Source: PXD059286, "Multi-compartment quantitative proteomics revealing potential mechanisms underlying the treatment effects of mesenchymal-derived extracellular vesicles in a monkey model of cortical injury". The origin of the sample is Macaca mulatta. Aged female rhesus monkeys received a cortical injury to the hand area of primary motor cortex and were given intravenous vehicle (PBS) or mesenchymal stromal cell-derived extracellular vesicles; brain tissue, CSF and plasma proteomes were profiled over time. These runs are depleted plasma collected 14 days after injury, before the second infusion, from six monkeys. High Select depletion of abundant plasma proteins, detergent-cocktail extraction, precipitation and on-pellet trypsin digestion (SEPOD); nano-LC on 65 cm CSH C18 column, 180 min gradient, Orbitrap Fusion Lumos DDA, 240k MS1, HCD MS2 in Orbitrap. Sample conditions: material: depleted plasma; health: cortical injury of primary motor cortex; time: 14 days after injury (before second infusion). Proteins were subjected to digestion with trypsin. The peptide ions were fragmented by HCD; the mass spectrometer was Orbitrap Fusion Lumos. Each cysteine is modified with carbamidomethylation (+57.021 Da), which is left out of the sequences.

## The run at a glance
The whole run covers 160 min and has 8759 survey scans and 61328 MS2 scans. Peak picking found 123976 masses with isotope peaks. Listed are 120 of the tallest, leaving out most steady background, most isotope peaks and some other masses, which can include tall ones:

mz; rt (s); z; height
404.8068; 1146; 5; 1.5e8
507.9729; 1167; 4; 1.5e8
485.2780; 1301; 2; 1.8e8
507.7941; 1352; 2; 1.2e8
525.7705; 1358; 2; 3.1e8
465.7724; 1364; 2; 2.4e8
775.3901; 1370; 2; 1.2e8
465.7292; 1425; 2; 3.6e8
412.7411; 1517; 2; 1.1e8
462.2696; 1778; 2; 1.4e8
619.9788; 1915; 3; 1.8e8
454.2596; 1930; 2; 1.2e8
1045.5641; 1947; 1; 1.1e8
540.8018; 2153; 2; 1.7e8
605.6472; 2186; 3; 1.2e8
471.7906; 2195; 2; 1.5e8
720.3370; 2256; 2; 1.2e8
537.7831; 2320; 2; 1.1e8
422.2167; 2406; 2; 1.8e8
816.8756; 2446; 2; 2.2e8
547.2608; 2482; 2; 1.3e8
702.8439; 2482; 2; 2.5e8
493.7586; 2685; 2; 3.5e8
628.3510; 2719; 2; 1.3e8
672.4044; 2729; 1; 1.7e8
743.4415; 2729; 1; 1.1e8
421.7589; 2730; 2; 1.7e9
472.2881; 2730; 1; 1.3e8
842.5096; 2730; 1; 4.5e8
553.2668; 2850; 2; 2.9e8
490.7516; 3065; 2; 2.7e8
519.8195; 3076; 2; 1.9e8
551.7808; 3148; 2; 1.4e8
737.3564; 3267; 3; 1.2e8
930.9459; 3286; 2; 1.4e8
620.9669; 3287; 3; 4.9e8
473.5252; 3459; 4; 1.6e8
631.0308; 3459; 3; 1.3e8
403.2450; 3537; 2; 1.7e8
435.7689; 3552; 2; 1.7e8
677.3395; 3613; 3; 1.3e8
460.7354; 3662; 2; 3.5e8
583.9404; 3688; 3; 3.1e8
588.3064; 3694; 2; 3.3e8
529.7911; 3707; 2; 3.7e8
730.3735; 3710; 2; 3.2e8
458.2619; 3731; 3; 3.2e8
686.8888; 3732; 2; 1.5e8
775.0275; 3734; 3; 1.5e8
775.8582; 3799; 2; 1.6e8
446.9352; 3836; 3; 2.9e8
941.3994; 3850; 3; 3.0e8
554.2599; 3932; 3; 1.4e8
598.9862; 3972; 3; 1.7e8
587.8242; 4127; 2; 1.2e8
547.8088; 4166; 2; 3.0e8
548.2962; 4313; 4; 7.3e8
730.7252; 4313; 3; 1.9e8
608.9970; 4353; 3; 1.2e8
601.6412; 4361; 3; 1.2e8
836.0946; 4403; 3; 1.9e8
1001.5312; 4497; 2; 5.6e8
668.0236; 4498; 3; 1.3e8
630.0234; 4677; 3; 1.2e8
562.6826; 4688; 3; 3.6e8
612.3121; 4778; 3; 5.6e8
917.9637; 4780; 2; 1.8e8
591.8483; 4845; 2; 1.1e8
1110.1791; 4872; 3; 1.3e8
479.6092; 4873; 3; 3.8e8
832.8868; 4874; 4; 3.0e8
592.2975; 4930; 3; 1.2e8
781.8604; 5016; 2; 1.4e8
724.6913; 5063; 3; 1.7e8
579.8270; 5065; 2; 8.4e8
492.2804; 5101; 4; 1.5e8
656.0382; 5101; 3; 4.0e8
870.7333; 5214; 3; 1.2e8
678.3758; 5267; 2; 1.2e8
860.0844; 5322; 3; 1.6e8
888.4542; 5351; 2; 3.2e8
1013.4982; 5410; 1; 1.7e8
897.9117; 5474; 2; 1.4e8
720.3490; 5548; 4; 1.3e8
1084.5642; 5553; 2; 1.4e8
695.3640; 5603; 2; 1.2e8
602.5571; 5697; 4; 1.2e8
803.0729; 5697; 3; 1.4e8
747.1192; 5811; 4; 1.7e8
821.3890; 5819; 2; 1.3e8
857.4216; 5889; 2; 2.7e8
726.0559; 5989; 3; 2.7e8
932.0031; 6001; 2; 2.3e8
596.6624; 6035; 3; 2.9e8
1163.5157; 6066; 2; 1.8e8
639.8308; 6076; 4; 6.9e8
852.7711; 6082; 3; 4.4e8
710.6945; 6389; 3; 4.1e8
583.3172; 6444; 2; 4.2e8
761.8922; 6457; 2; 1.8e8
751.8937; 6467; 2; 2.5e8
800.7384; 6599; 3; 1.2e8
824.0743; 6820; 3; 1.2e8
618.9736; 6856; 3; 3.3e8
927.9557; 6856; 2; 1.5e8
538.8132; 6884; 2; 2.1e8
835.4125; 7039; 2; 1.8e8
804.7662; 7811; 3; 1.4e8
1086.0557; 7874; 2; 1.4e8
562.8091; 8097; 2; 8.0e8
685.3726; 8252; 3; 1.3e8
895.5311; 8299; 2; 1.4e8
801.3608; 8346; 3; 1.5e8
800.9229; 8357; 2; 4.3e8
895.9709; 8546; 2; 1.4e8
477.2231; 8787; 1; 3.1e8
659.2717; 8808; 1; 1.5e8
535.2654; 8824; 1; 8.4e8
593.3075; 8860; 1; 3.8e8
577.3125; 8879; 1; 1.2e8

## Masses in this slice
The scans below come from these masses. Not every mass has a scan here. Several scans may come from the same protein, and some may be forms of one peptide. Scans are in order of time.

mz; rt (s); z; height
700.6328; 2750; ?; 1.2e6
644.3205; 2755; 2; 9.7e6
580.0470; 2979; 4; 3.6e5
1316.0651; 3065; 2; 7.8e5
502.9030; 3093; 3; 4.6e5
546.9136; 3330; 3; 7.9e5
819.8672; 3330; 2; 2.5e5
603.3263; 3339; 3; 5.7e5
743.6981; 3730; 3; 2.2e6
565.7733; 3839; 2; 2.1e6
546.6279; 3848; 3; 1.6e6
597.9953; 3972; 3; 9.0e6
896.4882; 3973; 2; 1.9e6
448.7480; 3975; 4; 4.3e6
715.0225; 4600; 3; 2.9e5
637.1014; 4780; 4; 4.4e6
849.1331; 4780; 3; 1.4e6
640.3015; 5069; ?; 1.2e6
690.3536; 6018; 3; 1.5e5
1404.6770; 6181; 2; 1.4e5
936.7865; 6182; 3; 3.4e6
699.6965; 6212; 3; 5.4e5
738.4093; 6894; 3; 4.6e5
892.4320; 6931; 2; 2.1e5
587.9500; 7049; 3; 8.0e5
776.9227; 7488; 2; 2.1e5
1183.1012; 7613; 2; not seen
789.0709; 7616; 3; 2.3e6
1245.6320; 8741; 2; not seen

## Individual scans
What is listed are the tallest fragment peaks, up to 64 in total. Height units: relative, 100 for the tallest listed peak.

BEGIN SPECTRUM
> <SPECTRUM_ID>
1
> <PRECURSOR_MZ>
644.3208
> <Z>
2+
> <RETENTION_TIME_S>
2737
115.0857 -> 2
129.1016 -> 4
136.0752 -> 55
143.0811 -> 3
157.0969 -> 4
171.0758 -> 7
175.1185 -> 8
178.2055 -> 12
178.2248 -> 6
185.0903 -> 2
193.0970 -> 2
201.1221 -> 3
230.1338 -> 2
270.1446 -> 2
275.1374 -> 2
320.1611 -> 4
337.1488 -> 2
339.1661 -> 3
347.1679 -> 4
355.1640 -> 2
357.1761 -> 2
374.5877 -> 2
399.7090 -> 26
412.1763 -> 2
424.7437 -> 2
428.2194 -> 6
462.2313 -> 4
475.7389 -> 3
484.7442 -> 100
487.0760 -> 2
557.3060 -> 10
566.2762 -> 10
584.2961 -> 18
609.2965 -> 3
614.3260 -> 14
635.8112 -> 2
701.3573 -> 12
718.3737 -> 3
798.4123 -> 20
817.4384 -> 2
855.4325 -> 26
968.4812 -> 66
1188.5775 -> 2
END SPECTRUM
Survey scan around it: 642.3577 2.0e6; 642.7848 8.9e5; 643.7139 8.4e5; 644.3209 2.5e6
Peak assignments: 175.1185 [y1] | 347.1679 [y3] | 557.3060 [y5] | 614.3260 [y6] | 701.3573 [y7] | 798.4123 [y8] | 399.7090 [y8++] | 855.4325 [y9] | 428.2194 [y9++] | 968.4812 [y10] | 484.7442 [y10++] | 566.2762 [y11++] | 157.0969 [b2] | 320.1611 [b3] | 475.7389 [y10-H2O++] | 129.1016 [a2] | 635.8112 [prec-NH3++] | 143.0811 [internal P[Oxidation]G-CO] | 171.0758 [internal P[Oxidation]G] | 185.0903 [internal PS] | 339.1661 [internal PSGP] | 355.1640 [internal P[Oxidation]GPS] | 136.0752 [immonium Y]
Candidates:
  VGYP[Oxidation]GPSGPLGDR: fairly high, 90%
Source protein: Complement C1q subcomponent subunit A (ADIC, A0A3B0INW9)

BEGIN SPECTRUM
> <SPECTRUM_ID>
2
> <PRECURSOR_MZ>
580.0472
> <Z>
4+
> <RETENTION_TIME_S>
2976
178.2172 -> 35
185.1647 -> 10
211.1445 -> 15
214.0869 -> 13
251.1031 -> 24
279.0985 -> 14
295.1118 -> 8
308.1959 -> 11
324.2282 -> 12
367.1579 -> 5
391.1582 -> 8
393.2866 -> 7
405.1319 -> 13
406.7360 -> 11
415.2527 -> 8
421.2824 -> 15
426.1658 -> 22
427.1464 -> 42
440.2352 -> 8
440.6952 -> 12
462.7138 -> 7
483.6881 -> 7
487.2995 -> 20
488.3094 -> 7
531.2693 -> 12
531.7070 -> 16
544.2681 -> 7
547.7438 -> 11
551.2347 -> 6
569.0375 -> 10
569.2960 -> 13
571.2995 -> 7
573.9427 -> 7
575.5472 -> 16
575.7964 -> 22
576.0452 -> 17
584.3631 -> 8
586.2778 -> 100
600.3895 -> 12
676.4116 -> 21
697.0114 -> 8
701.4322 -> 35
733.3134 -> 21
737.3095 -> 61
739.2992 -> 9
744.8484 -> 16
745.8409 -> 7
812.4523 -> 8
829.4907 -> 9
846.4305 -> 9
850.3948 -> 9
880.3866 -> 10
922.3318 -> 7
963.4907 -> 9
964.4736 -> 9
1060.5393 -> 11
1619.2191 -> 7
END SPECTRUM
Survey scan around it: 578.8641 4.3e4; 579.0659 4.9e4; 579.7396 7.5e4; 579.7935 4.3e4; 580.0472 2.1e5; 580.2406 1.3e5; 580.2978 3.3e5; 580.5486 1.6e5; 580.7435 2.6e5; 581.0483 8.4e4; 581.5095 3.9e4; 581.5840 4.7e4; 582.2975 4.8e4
Peak assignments: 487.2995 [y4] | 600.3895 [y5] | 701.4322 [y6] | 829.4907 [y7] | 415.2527 [y7++] | 584.3631 [y10++] | 676.4116 [y12++] | 427.1464 [b7++] | 483.6881 [b8++] | 744.8484 [b13++] | 406.7360 [y7-NH3++] | 850.3948 [b15-H2O++] | 575.5472 [prec-H2O++++] | 575.7964 [prec-NH3++++] | 576.0452 [prec-NH3++++ isotope]
Candidates:
  CTVTHTDLPSPLKQTISRPK plus a calcium ion in place of two protons (+37.947 Da), site not determined: low, 40%
Source protein: Ig-like domain-containing protein (EGK_18625, G7MWV9), if the peptide is right

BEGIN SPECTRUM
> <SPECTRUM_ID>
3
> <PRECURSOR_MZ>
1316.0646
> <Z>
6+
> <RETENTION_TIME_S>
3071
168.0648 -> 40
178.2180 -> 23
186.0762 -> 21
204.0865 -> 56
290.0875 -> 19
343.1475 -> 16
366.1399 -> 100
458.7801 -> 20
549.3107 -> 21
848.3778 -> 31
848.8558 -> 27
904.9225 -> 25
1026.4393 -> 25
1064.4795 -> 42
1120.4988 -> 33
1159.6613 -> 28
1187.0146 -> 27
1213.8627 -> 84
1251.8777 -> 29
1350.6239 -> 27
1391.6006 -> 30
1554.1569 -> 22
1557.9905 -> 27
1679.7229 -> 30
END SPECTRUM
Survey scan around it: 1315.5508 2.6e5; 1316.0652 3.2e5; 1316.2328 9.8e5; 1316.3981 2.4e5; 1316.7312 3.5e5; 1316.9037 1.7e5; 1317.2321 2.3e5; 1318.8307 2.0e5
Peak assignments: -
Candidates: none found

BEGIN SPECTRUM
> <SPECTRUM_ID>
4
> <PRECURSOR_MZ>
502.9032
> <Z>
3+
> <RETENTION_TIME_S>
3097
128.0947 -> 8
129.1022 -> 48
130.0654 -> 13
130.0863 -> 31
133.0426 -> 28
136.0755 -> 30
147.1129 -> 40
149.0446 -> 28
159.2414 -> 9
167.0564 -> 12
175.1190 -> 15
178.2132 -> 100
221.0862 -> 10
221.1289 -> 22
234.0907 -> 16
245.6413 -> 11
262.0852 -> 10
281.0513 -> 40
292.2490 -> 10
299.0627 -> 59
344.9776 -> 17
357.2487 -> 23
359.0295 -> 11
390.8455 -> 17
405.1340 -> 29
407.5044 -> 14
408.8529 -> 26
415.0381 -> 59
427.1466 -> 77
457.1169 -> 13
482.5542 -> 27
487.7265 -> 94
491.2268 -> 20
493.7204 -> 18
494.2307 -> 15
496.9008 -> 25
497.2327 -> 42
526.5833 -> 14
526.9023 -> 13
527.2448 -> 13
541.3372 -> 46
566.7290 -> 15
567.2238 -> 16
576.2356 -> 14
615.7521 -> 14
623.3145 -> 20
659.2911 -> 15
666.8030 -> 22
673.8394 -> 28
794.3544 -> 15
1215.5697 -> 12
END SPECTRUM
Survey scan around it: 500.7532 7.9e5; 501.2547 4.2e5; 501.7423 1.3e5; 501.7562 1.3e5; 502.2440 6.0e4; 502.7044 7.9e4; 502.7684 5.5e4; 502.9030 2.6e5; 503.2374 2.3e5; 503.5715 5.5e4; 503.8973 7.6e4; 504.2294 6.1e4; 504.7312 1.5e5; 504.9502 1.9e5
Peak assignments: 147.1129 [y1] | 357.2487 [y3] | 541.3372 [y5] | 623.3145 [y11++] | 673.8394 [y12++] | 262.0852 [b2] | 427.1466 [b7++] | 129.1022 [y1-H2O] | 130.0863 [y1-NH3] | 566.7290 [b10-H2O++] | 133.0426 [a1] | 234.0907 [a2] | 496.9008 [prec-H2O+++] | 497.2327 [prec-NH3+++]
Candidates:
  CTVTHTDLPSPLK + a calcium ion in place of two protons (+37.947 Da) (site open): fairly high, 90%
Source protein: Ig-like domain-containing protein (EGK_18625, G7MWV9)

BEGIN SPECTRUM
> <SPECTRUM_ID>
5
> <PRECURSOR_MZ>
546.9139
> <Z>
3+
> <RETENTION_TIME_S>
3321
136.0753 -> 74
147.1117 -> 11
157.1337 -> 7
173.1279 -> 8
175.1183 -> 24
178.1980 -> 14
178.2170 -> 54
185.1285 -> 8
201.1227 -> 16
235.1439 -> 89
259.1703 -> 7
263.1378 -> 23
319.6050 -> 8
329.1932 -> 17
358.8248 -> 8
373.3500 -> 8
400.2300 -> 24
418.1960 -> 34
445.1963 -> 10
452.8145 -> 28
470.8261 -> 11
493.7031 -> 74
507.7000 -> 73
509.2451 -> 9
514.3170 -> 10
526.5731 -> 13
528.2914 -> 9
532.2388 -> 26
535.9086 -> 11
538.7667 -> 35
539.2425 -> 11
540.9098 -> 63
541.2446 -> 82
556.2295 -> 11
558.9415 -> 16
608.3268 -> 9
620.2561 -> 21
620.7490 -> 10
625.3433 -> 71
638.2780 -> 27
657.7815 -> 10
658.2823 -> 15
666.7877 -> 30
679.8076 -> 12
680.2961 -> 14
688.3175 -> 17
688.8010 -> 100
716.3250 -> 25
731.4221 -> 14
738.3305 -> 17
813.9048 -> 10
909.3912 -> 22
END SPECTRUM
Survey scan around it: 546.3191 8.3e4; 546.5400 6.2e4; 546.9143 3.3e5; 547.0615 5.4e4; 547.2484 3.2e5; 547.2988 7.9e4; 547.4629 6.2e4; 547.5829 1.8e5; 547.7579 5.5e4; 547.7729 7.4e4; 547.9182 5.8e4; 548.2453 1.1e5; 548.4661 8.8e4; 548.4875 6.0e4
Peak assignments: 175.1183 [y1] | 329.1932 [y3] | 400.2300 [y4] | 528.2914 [y5] | 625.3433 [y6] | 445.1963 [y8++] | 638.2780 [y12++] | 688.8010 [y13++] | 738.3305 [y14++] | 263.1378 [b2] | 680.2961 [y13-NH3++] | 235.1439 [a2] | 540.9098 [prec-H2O+++] | 541.2446 [prec-NH3+++] | 173.1279 [internal VT-CO] | 201.1227 [internal VT] | 136.0753 [immonium Y]
Candidates:
  YVTSAPMPEPQAPGR, carrying a calcium ion in place of two protons (+37.947 Da) at an undetermined site: fairly high, 90%
Source protein: Ig-like domain-containing protein (EGK_18625, G7MWV9)

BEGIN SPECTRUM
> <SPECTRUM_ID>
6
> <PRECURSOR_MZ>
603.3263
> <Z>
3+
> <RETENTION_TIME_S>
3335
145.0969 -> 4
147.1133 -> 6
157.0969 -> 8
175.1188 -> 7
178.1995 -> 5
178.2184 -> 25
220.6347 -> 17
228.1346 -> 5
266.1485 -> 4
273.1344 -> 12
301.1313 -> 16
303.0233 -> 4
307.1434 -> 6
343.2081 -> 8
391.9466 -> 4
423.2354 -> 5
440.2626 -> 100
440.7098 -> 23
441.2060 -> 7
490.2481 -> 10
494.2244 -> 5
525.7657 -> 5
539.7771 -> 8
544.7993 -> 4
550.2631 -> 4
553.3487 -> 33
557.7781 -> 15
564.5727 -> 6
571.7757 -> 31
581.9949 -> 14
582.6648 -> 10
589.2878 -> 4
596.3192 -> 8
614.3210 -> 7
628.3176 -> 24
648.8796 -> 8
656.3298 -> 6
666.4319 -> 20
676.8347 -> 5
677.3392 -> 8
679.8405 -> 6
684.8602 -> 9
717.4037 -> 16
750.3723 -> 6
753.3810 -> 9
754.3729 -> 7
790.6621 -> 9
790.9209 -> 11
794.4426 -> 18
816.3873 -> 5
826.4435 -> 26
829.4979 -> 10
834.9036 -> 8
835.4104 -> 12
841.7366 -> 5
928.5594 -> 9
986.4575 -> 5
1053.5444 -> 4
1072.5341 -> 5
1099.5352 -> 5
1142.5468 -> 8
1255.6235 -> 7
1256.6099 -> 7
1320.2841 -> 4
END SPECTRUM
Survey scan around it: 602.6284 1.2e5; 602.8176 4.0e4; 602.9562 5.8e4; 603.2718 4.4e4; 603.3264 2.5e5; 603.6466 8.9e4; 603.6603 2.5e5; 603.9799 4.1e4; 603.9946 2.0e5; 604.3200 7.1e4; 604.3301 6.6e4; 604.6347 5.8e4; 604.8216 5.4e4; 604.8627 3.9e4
Peak assignments: 175.1188 [y1] | 343.2081 [y3] | 440.2626 [y4] | 220.6347 [y4++] | 553.3487 [y5] | 666.4319 [y6] | 829.4979 [y7] | 928.5594 [y8] | 648.8796 [y11++] | 717.4037 [y12++] | 790.9209 [y13++] | 826.4435 [y14++] | 157.0969 [b2] | 228.1346 [b3] | 440.7098 [b8++] | 490.2481 [b9++] | 1142.5468 [b10] | 571.7757 [b10++] | 1255.6235 [b11] | 628.3176 [b11++] | 684.8602 [b12++] | 423.2354 [y4-NH3] | 794.4426 [y14-CH4SO++] | 494.2244 [b5-H2O] | 581.9949 [prec-CH4SO+++] | 266.1485 [internal PPA] | 441.2060 [internal M[Oxidation]HR]
Candidates:
  GVAM[Oxidation]HRPDVYLLPPAR: high, 99%
Source protein: Ig-like domain-containing protein (EGK_18625, G7MWV9)

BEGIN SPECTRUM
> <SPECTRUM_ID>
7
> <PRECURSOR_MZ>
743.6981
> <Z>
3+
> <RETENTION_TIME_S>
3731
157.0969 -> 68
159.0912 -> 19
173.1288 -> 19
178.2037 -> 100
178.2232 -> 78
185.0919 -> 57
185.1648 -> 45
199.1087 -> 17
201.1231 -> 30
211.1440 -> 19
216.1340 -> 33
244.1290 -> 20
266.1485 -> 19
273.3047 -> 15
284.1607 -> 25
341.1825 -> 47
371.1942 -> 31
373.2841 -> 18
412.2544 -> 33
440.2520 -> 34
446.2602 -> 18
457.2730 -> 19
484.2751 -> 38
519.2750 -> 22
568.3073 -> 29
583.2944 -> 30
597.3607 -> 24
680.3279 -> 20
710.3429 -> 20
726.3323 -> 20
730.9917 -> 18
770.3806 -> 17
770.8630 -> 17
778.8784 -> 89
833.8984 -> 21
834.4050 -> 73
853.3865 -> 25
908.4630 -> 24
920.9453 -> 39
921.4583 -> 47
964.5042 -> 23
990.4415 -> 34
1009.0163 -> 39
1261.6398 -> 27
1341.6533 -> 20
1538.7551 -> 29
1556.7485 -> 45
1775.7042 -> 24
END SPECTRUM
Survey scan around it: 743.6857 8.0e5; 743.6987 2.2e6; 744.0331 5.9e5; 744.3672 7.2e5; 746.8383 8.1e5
Peak assignments: -
Candidates: unidentified

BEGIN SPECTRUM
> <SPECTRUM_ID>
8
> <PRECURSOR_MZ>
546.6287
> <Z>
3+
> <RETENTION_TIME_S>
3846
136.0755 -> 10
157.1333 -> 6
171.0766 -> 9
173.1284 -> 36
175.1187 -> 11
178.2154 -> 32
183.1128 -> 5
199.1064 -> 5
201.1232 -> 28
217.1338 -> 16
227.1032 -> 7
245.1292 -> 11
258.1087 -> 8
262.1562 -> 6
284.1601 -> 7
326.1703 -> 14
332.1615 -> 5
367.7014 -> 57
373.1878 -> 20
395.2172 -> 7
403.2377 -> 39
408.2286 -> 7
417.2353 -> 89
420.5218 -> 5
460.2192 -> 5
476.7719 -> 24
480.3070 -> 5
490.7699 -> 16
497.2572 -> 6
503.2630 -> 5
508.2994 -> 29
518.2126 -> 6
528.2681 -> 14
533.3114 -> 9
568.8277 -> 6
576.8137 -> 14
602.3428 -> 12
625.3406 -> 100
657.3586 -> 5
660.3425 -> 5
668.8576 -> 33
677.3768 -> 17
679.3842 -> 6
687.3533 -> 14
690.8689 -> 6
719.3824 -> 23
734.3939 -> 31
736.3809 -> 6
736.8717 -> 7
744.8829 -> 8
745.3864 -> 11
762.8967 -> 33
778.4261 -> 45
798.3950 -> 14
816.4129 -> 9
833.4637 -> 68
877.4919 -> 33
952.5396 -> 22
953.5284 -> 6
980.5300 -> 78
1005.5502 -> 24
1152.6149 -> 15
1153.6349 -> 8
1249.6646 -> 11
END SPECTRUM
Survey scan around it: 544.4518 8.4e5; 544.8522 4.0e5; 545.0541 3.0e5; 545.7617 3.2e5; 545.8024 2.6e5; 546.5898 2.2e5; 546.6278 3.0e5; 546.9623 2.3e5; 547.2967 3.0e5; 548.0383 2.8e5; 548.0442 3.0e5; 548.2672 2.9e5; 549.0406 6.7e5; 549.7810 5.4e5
Peak assignments: 175.1187 [y1] | 677.3768 [y5] | 778.4261 [y6] | 877.4919 [y7] | 1005.5502 [y8] | 1152.6149 [y9] | 576.8137 [y9++] | 1249.6646 [y10] | 625.3406 [y10++] | 668.8576 [y11++] | 719.3824 [y12++] | 762.8967 [y13++] | 201.1232 [b2] | 183.1128 [b2-H2O] | 284.1601 [b3-H2O] | 173.1284 [a2] | 332.1615 [internal SPF] | 373.1878 [internal PFQ] | 460.2192 [internal SPFQ] | 503.2630 [internal TCKL]
Candidates:
  ISTSPFQVTTCKLR: high, 99%
Source protein: Angiogenin (ANG, Q8WN63)

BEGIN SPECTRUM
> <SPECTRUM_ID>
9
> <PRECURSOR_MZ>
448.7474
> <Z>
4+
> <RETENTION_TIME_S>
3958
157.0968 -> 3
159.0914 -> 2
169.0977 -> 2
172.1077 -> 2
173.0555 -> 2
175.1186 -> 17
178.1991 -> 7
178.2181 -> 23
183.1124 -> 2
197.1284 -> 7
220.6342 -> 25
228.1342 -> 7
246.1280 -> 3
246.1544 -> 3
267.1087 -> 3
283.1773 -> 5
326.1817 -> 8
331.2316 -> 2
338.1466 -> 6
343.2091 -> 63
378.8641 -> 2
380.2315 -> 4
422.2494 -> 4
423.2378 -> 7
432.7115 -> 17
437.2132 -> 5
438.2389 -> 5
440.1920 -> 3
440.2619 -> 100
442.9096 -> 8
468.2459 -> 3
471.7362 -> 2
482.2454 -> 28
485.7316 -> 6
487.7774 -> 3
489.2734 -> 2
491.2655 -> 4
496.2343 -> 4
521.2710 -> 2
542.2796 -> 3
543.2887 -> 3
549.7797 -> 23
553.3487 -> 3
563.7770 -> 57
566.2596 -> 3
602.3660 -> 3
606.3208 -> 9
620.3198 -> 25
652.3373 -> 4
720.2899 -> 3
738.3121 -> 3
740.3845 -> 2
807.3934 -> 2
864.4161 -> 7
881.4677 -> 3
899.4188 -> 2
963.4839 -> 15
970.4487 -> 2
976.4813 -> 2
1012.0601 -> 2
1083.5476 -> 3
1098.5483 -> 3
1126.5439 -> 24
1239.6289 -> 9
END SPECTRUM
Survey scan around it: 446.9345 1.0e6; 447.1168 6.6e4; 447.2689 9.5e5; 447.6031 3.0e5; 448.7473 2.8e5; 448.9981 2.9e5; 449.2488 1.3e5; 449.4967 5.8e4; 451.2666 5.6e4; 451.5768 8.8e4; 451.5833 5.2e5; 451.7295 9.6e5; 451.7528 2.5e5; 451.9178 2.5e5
Compared with scan 6, the neutral mass is about 16.00 Da lighter. The peaks in common include that scan's b2, b3, y1, y3, y4, y4++ and y5. Shifted by that mass, divided by the ion's charge: that scan's b8++ to 432.7115, b9++ to 482.2454, b10 to 1126.5439, b10++ to 563.7770, b11 to 1239.6289.
Peak assignments: 175.1186 [y1] | 246.1544 [y2] | 343.2091 [y3] | 172.1077 [y3++] | 440.2619 [y4] | 220.6342 [y4++] | 553.3487 [y5] | 157.0968 [b2] | 228.1342 [b3] | 496.2343 [b5] | 652.3373 [b6] | 864.4161 [b8] | 432.7115 [b8++] | 963.4839 [b9] | 482.2454 [b9++] | 1126.5439 [b10] | 563.7770 [b10++] | 1239.6289 [b11] | 620.3198 [b11++] | 326.1817 [y3-NH3] | 422.2494 [y4-H2O] | 423.2378 [y4-NH3] | 1098.5483 [a10] | 169.0977 [internal PA]
Candidates:
  GVAMHRPDVYLLPPAR: high, 99%
Source protein: Ig-like domain-containing protein (EGK_18625, G7MWV9)

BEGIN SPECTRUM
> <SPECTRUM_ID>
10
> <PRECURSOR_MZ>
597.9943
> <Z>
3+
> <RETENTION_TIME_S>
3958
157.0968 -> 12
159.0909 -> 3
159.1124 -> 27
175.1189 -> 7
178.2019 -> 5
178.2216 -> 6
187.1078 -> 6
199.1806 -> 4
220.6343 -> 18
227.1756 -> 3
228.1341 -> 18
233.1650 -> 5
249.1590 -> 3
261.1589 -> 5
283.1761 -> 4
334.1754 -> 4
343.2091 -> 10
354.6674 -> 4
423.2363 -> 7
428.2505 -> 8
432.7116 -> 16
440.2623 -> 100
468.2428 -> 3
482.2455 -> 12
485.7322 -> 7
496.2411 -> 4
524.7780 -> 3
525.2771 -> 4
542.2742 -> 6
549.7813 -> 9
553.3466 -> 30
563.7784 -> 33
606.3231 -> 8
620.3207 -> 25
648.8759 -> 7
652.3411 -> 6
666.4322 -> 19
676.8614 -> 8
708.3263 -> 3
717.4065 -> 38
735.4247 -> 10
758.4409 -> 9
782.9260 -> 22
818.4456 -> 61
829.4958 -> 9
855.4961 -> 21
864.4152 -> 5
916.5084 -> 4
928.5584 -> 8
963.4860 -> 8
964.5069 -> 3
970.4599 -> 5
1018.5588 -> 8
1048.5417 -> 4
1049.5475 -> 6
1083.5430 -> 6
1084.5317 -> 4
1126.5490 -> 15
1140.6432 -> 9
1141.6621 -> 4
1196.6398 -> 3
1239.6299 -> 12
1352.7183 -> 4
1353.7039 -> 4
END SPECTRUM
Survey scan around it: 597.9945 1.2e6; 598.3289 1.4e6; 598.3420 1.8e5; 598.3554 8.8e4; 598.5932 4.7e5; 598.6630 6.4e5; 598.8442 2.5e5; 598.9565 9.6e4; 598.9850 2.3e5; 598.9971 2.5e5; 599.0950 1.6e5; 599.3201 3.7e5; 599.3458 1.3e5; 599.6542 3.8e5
The same neutral mass as scan 9, in a different charge state and at about the same time. The peaks in common include scan 9's b10++, b11, b11++, y1, y3, y4, y4++ and y5.
Peak assignments: 175.1189 [y1] | 343.2091 [y3] | 440.2623 [y4] | 220.6343 [y4++] | 553.3466 [y5] | 666.4322 [y6] | 829.4958 [y7] | 928.5584 [y8] | 1140.6432 [y10] | 648.8759 [y11++] | 717.4065 [y12++] | 782.9260 [y13++] | 818.4456 [y14++] | 157.0968 [b2] | 228.1341 [b3] | 652.3411 [b6] | 864.4152 [b8] | 432.7116 [b8++] | 963.4860 [b9] | 482.2455 [b9++] | 1126.5490 [b10] | 563.7784 [b10++] | 1239.6299 [b11] | 620.3207 [b11++] | 1352.7183 [b12] | 676.8614 [b12++] | 423.2363 [y4-NH3] | 199.1806 [internal LL-CO] | 227.1756 [internal LL]
Candidates:
  GVAMHRPDVYLLPPAR: high, 99%
Source protein: Ig-like domain-containing protein (EGK_18625, G7MWV9)

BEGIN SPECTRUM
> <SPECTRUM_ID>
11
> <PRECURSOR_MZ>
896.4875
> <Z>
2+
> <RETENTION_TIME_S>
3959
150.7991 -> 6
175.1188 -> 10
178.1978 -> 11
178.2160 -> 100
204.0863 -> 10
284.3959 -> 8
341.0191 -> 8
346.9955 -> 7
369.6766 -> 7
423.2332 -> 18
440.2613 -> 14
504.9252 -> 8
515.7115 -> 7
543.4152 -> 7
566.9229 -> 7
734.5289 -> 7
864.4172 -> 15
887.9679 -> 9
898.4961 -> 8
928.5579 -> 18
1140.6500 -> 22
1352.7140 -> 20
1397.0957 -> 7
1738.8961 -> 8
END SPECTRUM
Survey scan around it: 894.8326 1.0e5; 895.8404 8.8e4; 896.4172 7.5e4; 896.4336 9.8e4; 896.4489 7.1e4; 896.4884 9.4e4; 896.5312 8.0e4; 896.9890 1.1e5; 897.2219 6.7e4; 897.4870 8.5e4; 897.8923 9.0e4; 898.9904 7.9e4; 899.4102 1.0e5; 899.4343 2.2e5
The same neutral mass as scan 9, in a different charge state and at about the same time. Recurring here: that scan's b8, y1 and y4.
Peak assignments: 175.1188 [y1] | 440.2613 [y4] | 928.5579 [y8] | 1140.6500 [y10] | 864.4172 [b8] | 1352.7140 [b12] | 423.2332 [y4-NH3] | 887.9679 [prec-NH3++]
Candidates:
  GVAMHRPDVYLLPPAR: fairly high, 90%
Source protein: Ig-like domain-containing protein (EGK_18625, G7MWV9)

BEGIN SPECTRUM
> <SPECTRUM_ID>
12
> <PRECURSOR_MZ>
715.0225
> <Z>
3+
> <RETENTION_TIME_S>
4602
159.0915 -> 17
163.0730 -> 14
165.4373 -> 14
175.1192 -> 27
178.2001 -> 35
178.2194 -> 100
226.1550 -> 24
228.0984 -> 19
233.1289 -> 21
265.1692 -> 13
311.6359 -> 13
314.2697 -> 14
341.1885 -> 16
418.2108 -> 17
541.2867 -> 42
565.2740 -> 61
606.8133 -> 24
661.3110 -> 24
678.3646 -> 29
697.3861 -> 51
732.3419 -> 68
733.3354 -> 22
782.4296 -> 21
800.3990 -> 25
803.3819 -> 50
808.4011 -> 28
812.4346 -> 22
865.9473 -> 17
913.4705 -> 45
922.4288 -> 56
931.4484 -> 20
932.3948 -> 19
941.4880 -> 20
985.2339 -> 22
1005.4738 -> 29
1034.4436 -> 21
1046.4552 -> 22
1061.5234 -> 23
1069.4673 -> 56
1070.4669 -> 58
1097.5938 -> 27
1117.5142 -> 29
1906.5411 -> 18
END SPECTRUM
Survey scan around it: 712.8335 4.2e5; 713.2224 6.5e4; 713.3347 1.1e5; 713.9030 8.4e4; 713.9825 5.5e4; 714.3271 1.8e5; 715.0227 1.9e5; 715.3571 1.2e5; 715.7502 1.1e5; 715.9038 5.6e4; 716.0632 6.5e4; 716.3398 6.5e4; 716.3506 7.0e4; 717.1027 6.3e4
Peak assignments: 175.1192 [y1] | 661.3110 [y5] | 732.3419 [y6] | 803.3819 [y7] | 931.4484 [y8] | 1046.4552 [y9] | 1117.5142 [y10] | 697.3861 [b7] | 812.4346 [b8] | 913.4705 [b9] | 1097.5938 [b11] | 606.8133 [b12++] | 159.0915 [immonium W]
Candidates:
  LLGRGAEDTLADQAANEWGR: high, 99%
Source protein: a variant or close relative of Serum amyloid A protein (SAA2, F6V9P6)

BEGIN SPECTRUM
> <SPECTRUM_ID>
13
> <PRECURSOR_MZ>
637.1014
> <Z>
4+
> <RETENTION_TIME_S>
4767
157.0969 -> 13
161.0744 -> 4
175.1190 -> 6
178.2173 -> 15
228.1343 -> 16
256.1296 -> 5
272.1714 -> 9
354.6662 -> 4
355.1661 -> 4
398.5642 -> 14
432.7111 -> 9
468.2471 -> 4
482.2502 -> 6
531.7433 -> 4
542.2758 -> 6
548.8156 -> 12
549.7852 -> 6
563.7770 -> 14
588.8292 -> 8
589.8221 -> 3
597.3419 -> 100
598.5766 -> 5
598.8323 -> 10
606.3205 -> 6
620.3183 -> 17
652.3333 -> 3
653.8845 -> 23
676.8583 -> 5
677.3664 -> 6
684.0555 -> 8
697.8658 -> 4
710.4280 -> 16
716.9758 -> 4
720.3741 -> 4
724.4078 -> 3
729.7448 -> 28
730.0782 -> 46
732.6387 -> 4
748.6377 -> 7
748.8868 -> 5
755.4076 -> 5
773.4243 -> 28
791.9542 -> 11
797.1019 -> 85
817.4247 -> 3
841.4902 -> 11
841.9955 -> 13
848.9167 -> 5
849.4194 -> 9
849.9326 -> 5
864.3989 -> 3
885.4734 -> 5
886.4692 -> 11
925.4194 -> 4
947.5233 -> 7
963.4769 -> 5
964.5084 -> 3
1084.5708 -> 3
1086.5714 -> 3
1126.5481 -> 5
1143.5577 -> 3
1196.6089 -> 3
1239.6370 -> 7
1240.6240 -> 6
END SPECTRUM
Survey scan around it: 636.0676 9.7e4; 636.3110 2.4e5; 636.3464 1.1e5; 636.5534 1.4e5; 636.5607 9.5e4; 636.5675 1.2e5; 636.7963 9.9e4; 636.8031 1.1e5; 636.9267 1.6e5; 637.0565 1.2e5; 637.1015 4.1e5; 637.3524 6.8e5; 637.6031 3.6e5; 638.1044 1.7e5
Relative to scan 10, the neutral mass is about 753.42 Da heavier. The peaks in common include scan 10's b9, b9++, b10, b10++, b11, b11++, b12++ and y1. Shifted by that mass, divided by the ion's charge: scan 10's y4++ to 597.3419 (y10++ here).
Peak assignments: 175.1190 [y1] | 548.8156 [y9++] | 597.3419 [y10++] | 398.5642 [y10+++] | 653.8845 [y11++] | 710.4280 [y12++] | 791.9542 [y13++] | 841.4902 [y14++] | 947.5233 [y16++] | 684.0555 [y17+++] | 729.7448 [y18+++] | 773.4243 [y19+++] | 797.1019 [y20+++] | 157.0969 [b2] | 228.1343 [b3] | 652.3333 [b6] | 432.7111 [b8++] | 963.4769 [b9] | 482.2502 [b9++] | 1126.5481 [b10] | 563.7770 [b10++] | 1239.6370 [b11] | 620.3183 [b11++] | 676.8583 [b12++] | 755.4076 [y6-NH3] | 588.8292 [y10-NH3++] | 677.3664 [b12++ isotope] | 730.0782 [y18+++ isotope] | 841.9955 [y14++ isotope]
Candidates:
  GVAMHRPDVYLLPPAREQLNLR: high, 99%
Source protein: Ig-like domain-containing protein (EGK_18625, G7MWV9)

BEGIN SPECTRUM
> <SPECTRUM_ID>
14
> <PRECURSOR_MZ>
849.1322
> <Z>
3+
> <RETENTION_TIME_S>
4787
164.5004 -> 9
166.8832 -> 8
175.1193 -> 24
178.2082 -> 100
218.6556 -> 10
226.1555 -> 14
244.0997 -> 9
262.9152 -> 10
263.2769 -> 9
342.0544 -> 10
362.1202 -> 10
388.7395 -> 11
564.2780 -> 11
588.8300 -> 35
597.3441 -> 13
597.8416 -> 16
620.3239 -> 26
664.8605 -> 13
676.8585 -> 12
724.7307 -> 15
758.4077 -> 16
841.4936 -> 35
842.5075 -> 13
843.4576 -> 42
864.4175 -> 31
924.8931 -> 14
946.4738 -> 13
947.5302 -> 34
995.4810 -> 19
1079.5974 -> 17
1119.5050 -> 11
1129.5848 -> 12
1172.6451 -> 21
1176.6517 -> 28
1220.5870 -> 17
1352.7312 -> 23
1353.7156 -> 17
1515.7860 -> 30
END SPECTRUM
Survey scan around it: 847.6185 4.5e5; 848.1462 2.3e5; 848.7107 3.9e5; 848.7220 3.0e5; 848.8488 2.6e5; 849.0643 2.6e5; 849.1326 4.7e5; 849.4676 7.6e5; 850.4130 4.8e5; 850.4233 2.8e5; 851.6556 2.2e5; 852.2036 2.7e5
The same neutral mass as scan 13, in a different charge state and at about the same time. Recurring here: that scan's b11++, b12++, y1, y10++, y14++ and y16++.
Peak assignments: 175.1193 [y1] | 597.3441 [y10++] | 841.4936 [y14++] | 947.5302 [y16++] | 864.4175 [b8] | 620.3239 [b11++] | 1352.7312 [b12] | 676.8585 [b12++] | 1129.5848 [b20++] | 1079.5974 [y9-NH3] | 1176.6517 [y10-NH3] | 588.8300 [y10-NH3++] | 946.4738 [b9-NH3] | 843.4576 [prec-NH3+++] | 597.8416 [y10++ isotope]
Candidates:
  GVAMHRPDVYLLPPAREQLNLR: fairly high, 90%
Source protein: Ig-like domain-containing protein (EGK_18625, G7MWV9)

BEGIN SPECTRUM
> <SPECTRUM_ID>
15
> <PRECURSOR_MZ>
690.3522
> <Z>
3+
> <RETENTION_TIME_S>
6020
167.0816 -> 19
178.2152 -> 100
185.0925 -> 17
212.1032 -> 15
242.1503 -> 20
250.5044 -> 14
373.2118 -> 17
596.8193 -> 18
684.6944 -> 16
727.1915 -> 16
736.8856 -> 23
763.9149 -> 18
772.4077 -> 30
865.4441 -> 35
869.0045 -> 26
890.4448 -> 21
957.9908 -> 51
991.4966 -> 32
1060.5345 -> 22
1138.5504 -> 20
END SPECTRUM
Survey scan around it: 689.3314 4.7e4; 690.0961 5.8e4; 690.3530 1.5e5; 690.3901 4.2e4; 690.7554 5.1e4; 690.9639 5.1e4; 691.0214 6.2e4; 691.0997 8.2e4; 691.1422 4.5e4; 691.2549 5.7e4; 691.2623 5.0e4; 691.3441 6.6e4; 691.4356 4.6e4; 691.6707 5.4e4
Peak assignments: 1060.5345 [y9] | 736.8856 [y13++] | 772.4077 [y14++] | 865.4441 [y15++] | 957.9908 [y18++] | 212.1032 [b3] | 991.4966 [b11-H2O]
Candidates:
  GPGGAWAAEVISDARENIQK: fairly high, 90%
Source protein: a variant or close relative of Serum amyloid A protein (SAA2, F6V9P6)

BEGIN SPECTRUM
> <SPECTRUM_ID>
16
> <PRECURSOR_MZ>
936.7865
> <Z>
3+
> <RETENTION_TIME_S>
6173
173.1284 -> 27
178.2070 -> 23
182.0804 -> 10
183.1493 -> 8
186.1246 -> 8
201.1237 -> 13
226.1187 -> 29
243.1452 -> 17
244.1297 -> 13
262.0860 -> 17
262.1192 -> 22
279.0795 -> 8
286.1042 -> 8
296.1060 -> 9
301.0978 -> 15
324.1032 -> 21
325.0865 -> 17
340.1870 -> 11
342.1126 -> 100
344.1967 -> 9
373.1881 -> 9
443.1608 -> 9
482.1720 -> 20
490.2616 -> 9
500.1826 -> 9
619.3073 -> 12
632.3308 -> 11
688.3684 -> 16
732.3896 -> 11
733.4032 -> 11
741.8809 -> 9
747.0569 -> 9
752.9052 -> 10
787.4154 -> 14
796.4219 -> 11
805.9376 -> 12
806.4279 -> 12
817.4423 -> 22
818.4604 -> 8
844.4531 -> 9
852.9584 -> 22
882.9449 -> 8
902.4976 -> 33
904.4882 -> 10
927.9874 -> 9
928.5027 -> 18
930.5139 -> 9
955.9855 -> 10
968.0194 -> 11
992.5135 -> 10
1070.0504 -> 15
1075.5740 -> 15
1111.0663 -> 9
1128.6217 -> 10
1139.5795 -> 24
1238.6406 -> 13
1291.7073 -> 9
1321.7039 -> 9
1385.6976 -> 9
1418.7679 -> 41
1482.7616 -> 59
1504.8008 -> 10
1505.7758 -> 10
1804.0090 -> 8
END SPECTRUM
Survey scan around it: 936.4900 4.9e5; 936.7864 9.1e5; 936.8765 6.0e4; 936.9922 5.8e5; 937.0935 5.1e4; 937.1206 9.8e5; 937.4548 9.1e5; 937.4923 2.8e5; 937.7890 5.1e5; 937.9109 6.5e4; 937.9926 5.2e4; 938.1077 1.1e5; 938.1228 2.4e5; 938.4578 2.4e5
Peak assignments: 182.0804 [y1] | 342.1126 [y2] | 443.1608 [y3] | 500.1826 [y4] | 201.1237 [b2] | 632.3308 [b6] | 817.4423 [b8] | 1128.6217 [b11] | 1504.8008 [b14] | 752.9052 [b14++] | 796.4219 [b15++] | 852.9584 [b16++] | 902.4976 [b17++] | 968.0194 [b18++] | 324.1032 [y2-H2O] | 482.1720 [y4-H2O] | 787.4154 [b15-H2O++] | 844.4531 [b16-NH3++] | 1111.0663 [b21-NH3++] | 173.1284 [a2] | 688.3684 [internal PTLYNV]
Candidates:
  TVDKSTGKPTLYNVSLVMSDTAGTCY: high, 99%
Source protein: Ig-like domain-containing protein (EGK_18625, G7MWV9)
Probably co-isolated: FNKPFVFLM[Oxidation]IEQNTK (2+, m/z 936.49): 262.1192 [b2] | 490.2616 [y4] | 619.3073 [y5] | 732.3896 [y6] | 733.4032 [b6] | 992.5135 [y8] | 1139.5795 [y9] | 1238.6406 [y10] | 1482.7616 [y12]

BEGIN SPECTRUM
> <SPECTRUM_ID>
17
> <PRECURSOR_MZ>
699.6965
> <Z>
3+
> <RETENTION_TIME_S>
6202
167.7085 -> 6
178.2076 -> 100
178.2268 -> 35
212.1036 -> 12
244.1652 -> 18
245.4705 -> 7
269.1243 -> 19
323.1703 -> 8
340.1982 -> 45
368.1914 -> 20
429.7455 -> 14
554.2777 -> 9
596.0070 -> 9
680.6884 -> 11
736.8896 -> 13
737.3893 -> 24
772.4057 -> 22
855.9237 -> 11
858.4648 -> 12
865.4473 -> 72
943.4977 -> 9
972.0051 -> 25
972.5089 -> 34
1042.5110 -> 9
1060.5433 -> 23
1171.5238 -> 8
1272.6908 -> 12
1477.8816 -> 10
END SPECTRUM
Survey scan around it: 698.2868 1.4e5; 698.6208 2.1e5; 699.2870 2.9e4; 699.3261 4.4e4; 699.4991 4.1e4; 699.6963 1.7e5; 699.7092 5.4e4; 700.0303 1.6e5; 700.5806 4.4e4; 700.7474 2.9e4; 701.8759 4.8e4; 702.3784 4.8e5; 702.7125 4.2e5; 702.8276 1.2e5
Peak assignments: 858.4648 [y7] | 429.7455 [y7++] | 1060.5433 [y9] | 1272.6908 [y11] | 736.8896 [y13++] | 772.4057 [y14++] | 865.4473 [y15++] | 943.4977 [y17++] | 972.0051 [y18++] | 680.6884 [y19+++] | 212.1036 [b3] | 269.1243 [b4] | 368.1914 [b5] | 554.2777 [b6] | 1042.5110 [y9-H2O] | 340.1982 [a5] | 737.3893 [y13++ isotope] | 972.5089 [y18++ isotope]
Candidates:
  GPGGVWAAEVISDARENIQK: fairly high, 90%
Source protein: Serum amyloid A protein (SAA2, F6V9P6)

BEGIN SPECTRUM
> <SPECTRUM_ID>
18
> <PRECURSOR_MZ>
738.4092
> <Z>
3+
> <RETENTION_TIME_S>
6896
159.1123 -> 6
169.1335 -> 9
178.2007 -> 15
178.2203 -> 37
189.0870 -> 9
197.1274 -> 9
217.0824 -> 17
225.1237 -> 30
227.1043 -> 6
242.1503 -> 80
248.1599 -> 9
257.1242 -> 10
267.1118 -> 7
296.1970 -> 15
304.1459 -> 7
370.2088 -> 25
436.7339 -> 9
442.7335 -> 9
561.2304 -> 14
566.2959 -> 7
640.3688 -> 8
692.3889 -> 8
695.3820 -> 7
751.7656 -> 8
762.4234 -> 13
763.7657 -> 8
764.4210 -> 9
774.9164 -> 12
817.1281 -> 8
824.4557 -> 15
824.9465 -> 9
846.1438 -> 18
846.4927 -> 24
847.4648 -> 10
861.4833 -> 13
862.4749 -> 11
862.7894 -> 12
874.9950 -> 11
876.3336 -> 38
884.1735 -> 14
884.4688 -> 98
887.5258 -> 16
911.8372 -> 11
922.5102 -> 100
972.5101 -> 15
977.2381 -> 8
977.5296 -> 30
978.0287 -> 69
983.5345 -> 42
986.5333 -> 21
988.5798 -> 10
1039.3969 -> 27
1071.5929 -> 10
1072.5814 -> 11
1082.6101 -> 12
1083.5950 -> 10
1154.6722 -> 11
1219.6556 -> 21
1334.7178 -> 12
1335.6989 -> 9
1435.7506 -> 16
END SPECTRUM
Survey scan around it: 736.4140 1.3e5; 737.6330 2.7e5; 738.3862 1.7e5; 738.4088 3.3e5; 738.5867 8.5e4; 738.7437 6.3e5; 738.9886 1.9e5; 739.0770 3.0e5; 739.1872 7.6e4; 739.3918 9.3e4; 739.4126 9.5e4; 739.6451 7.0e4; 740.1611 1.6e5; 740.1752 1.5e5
Peak assignments: 884.4688 [y7] | 442.7335 [y7++] | 983.5345 [y8] | 1082.6101 [y9] | 1219.6556 [y10] | 1435.7506 [y12] | 774.9164 [y13++] | 824.4557 [y14++] | 922.5102 [y16++] | 986.5333 [y17++] | 242.1503 [b2] | 370.2088 [b3] | 978.0287 [y17-NH3++] | 225.1237 [b2-NH3] | 977.5296 [b9-NH3] | 169.1335 [internal PV-CO] | 189.0870 [internal TD-CO] | 197.1274 [internal PV] | 217.0824 [internal TD] | 227.1043 [internal PE] | 257.1242 [internal QQ] | 296.1970 [internal PVV]
Candidates:
  LQQPVVLTDHVVPLCLPER: high, 99%
Source protein: Coagulation factor VII (F7, A0A0B4J1C9)

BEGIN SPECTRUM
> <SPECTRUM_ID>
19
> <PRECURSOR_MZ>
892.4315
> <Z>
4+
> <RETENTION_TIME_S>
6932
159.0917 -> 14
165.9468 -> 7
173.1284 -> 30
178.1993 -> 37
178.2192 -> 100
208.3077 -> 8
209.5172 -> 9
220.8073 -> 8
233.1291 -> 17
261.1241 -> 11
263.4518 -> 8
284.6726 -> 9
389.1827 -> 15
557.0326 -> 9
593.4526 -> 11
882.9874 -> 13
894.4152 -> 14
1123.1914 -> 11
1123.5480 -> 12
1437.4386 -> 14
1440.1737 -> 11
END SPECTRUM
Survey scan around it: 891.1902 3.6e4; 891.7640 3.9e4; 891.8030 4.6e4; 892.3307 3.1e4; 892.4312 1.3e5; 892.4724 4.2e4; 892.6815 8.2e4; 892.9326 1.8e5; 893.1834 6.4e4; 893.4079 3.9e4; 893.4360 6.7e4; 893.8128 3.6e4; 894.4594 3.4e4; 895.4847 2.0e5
Peak assignments: -
Candidates: no confident match

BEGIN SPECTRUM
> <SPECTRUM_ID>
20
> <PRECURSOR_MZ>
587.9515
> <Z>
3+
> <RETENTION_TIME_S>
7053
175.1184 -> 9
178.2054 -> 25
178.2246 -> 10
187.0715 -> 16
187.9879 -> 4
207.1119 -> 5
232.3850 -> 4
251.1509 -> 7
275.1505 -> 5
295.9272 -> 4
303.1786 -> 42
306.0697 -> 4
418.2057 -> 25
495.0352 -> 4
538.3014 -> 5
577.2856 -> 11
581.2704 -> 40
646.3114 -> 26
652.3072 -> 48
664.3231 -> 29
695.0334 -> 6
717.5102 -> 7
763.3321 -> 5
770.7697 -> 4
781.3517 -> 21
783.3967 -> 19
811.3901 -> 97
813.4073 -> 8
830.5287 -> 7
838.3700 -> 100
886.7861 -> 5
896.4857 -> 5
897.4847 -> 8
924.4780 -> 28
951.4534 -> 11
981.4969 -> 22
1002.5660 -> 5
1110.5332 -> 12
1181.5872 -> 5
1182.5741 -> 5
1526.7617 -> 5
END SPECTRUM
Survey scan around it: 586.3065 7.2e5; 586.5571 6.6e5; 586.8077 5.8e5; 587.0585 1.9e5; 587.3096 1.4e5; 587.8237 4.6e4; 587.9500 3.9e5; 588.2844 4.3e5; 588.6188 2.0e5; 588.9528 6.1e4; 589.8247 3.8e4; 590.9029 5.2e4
Peak assignments: 175.1184 [y1] | 303.1786 [y3] | 418.2057 [y4] | 581.2704 [y5] | 652.3072 [y6] | 781.3517 [y7] | 838.3700 [y8] | 951.4534 [y9] | 577.2856 [b4] | 664.3231 [b5] | 811.3901 [b6] | 924.4780 [b7] | 981.4969 [b8] | 1110.5332 [b9] | 1181.5872 [b10] | 763.3321 [y7-H2O] | 646.3114 [b5-H2O] | 783.3967 [a6] | 896.4857 [a7] | 187.0715 [internal GE]
Candidates:
  RSWFSFLGEAYDGAR: high, 99%
Source protein: Serum amyloid A protein (SAA2, F6V9P6)

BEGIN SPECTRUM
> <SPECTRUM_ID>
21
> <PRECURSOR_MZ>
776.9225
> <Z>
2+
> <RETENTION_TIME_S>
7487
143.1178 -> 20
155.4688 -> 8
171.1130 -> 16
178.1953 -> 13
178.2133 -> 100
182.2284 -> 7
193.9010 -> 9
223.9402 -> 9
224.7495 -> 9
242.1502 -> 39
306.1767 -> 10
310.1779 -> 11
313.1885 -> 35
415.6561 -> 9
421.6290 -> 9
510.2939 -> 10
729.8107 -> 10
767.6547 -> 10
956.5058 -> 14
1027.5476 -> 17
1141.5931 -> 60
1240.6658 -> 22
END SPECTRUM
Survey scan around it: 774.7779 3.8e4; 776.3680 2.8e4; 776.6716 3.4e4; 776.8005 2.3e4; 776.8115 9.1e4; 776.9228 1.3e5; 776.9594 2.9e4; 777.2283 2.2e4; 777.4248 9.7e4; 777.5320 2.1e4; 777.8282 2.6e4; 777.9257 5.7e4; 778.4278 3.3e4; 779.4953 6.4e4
Peak assignments: 310.1779 [y2] | 510.2939 [y4] | 956.5058 [y8] | 1027.5476 [y9] | 1141.5931 [y10] | 1240.6658 [y11] | 171.1130 [b2] | 242.1502 [b3] | 313.1885 [b4] | 143.1178 [a2]
Candidates:
  GLAAVNADFALSLYK: high, 99%
Source protein: Corticosteroid-binding globulin (SERPINA6, F7F6V9)

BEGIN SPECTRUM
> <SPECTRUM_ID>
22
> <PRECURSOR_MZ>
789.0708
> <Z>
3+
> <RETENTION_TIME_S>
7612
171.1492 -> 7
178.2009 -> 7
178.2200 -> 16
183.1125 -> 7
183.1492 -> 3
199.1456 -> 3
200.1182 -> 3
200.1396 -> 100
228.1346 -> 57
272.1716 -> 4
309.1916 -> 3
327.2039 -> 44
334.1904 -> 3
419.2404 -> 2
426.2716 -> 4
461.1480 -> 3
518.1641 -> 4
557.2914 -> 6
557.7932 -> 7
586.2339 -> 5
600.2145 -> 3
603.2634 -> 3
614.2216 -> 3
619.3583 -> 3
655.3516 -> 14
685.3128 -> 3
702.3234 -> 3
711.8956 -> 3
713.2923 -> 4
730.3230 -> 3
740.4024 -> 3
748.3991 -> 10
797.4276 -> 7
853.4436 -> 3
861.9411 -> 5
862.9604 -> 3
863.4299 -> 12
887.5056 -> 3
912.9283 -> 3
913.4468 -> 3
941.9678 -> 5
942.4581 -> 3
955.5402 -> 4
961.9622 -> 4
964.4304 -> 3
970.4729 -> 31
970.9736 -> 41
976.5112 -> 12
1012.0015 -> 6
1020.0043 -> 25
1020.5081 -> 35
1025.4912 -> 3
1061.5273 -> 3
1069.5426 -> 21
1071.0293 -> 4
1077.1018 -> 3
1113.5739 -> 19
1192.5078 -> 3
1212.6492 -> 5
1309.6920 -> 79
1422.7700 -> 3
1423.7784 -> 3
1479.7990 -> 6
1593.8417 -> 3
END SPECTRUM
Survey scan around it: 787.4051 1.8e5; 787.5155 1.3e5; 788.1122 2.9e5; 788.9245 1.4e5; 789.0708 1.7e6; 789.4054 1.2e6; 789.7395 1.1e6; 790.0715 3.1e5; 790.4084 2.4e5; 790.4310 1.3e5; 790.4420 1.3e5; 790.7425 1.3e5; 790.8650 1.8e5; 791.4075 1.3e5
Peak assignments: 272.1716 [y2] | 419.2404 [y3] | 619.3583 [y5] | 748.3991 [y6] | 863.4299 [y7] | 976.5112 [y8] | 1113.5739 [y9] | 557.2914 [y9++] | 1212.6492 [y10] | 1309.6920 [y11] | 655.3516 [y11++] | 1422.7700 [y12] | 711.8956 [y12++] | 1479.7990 [y13] | 740.4024 [y13++] | 1593.8417 [y14] | 797.4276 [y14++] | 861.9411 [y15++] | 941.9678 [y16++] | 970.4729 [y17++] | 1020.0043 [y18++] | 1069.5426 [y19++] | 228.1346 [b2] | 327.2039 [b3] | 426.2716 [b4] | 853.4436 [y15-NH3++] | 961.9622 [y17-NH3++] | 309.1916 [b3-H2O] | 200.1396 [a2] | 171.1492 [internal VV-CO] | 199.1456 [internal VV] | 334.1904 [internal PVH] | 461.1480 [internal GCEN] | 557.7932 [y9++ isotope] | 970.9736 [y17++ isotope] | 1020.5081 [y18++ isotope] | 1423.7784 [y12 isotope]
Candidates:
  NIVVGCENGLPVHLDESIFRP: high, 99%
Source protein: Angiogenin (ANG, Q8WN63)

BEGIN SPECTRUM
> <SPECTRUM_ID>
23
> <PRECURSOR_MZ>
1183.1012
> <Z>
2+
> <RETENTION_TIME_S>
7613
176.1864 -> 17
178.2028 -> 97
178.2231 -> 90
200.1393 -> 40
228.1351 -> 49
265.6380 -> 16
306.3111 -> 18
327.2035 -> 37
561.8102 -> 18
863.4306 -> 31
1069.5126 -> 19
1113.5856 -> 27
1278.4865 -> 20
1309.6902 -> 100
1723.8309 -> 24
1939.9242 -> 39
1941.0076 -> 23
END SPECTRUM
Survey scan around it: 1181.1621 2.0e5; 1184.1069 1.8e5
Same neutral mass as scan 22, in a different charge state and at about the same time. Shared peaks include that scan's b2, b3, y7, y9 and y11.
Peak assignments: 863.4306 [y7] | 1113.5856 [y9] | 1309.6902 [y11] | 1939.9242 [y17] | 228.1351 [b2] | 327.2035 [b3] | 200.1393 [a2]
Candidates:
  NIVVGCENGLPVHLDESIFRP: fairly high, 90%
Source protein: Angiogenin (ANG, Q8WN63)

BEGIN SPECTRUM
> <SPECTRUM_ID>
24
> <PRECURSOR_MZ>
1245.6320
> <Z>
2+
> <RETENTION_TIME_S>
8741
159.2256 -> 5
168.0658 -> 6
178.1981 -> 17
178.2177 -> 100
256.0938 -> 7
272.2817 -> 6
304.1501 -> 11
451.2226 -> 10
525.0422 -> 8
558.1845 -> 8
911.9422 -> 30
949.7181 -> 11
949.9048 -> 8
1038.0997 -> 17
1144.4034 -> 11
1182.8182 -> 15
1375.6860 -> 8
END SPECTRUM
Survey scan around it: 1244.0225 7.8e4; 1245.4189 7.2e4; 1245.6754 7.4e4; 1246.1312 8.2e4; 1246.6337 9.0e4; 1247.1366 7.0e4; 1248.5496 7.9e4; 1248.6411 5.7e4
Peak assignments: 304.1501 [y3] | 451.2226 [y4] | 1375.6860 [b13]
Candidates:
  KGNIYQGLEADSVFSGFLIFPST: low, 60%
Source protein: Complement C1q subcomponent subunit A (ADIC, A0A3B0INW9), if the peptide is right

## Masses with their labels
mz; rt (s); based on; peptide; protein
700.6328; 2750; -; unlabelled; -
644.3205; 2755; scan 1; VGYP[Oxidation]GPSGPLGDR; ADIC
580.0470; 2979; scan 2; CTVTHTDLPSPLKQTISRPK and a calcium ion in place of two protons (+37.947 Da), position not fixed by the fragments (only a guess); Ig-like domain-containing protein (G7MWV9), if the peptide is right
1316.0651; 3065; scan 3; unlabelled; -
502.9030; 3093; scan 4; CTVTHTDLPSPLK plus a calcium ion in place of two protons (+37.947 Da), site not determined; Ig-like domain-containing protein (G7MWV9)
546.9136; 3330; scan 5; YVTSAPMPEPQAPGR and a calcium ion in place of two protons (+37.947 Da), position not fixed by the fragments; Ig-like domain-containing protein (G7MWV9)
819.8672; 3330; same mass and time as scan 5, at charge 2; YVTSAPMPEPQAPGR + a calcium ion in place of two protons (+37.947 Da) (site open); Ig-like domain-containing protein (G7MWV9)
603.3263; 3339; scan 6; GVAM[Oxidation]HRPDVYLLPPAR; Ig-like domain-containing protein (G7MWV9)
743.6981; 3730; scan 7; unlabelled; -
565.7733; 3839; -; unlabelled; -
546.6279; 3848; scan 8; ISTSPFQVTTCKLR; ANG
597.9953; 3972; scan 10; GVAMHRPDVYLLPPAR; Ig-like domain-containing protein (G7MWV9)
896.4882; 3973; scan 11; GVAMHRPDVYLLPPAR; Ig-like domain-containing protein (G7MWV9)
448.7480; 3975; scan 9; GVAMHRPDVYLLPPAR; Ig-like domain-containing protein (G7MWV9)
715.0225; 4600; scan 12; LLGRGAEDTLADQAANEWGR; a variant or close relative of SAA2
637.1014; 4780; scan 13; GVAMHRPDVYLLPPAREQLNLR; Ig-like domain-containing protein (G7MWV9)
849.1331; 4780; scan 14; GVAMHRPDVYLLPPAREQLNLR; Ig-like domain-containing protein (G7MWV9)
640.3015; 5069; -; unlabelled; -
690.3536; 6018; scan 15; GPGGAWAAEVISDARENIQK; a variant or close relative of SAA2
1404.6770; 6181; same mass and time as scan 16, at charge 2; TVDKSTGKPTLYNVSLVMSDTAGTCY; Ig-like domain-containing protein (G7MWV9)
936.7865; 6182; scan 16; TVDKSTGKPTLYNVSLVMSDTAGTCY; Ig-like domain-containing protein (G7MWV9)
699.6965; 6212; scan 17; GPGGVWAAEVISDARENIQK; SAA2
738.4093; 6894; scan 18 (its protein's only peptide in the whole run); LQQPVVLTDHVVPLCLPER; Coagulation factor VII (A0A0B4J1C9) (rests on one peptide)
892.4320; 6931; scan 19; unlabelled; -
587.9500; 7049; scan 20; RSWFSFLGEAYDGAR; SAA2
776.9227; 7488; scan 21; GLAAVNADFALSLYK; SERPINA6
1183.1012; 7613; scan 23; NIVVGCENGLPVHLDESIFRP; ANG
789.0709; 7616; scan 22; NIVVGCENGLPVHLDESIFRP; ANG
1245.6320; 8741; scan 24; KGNIYQGLEADSVFSGFLIFPST (uncertain); ADIC, if the peptide is right

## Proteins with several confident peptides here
- Scans 4, 5, 6, 9, 10, 11, 13, 14 and 16: 5 peptides of Ig-like domain-containing protein (EGK_18625, G7MWV9). These scans cover residues 450-462, 470-491, 524-538 and 575-600 of its 600 residues. Scan 2 may belong here too.
- Scans 8, 22 and 23: 2 peptides of Angiogenin (ANG, Q8WN63). These scans cover residues 95-108 and 126-146 of its 146 residues.
- Scans 12, 15, 17 and 20: 4 peptides of Serum amyloid A protein (SAA2, F6V9P6) or of its close relatives.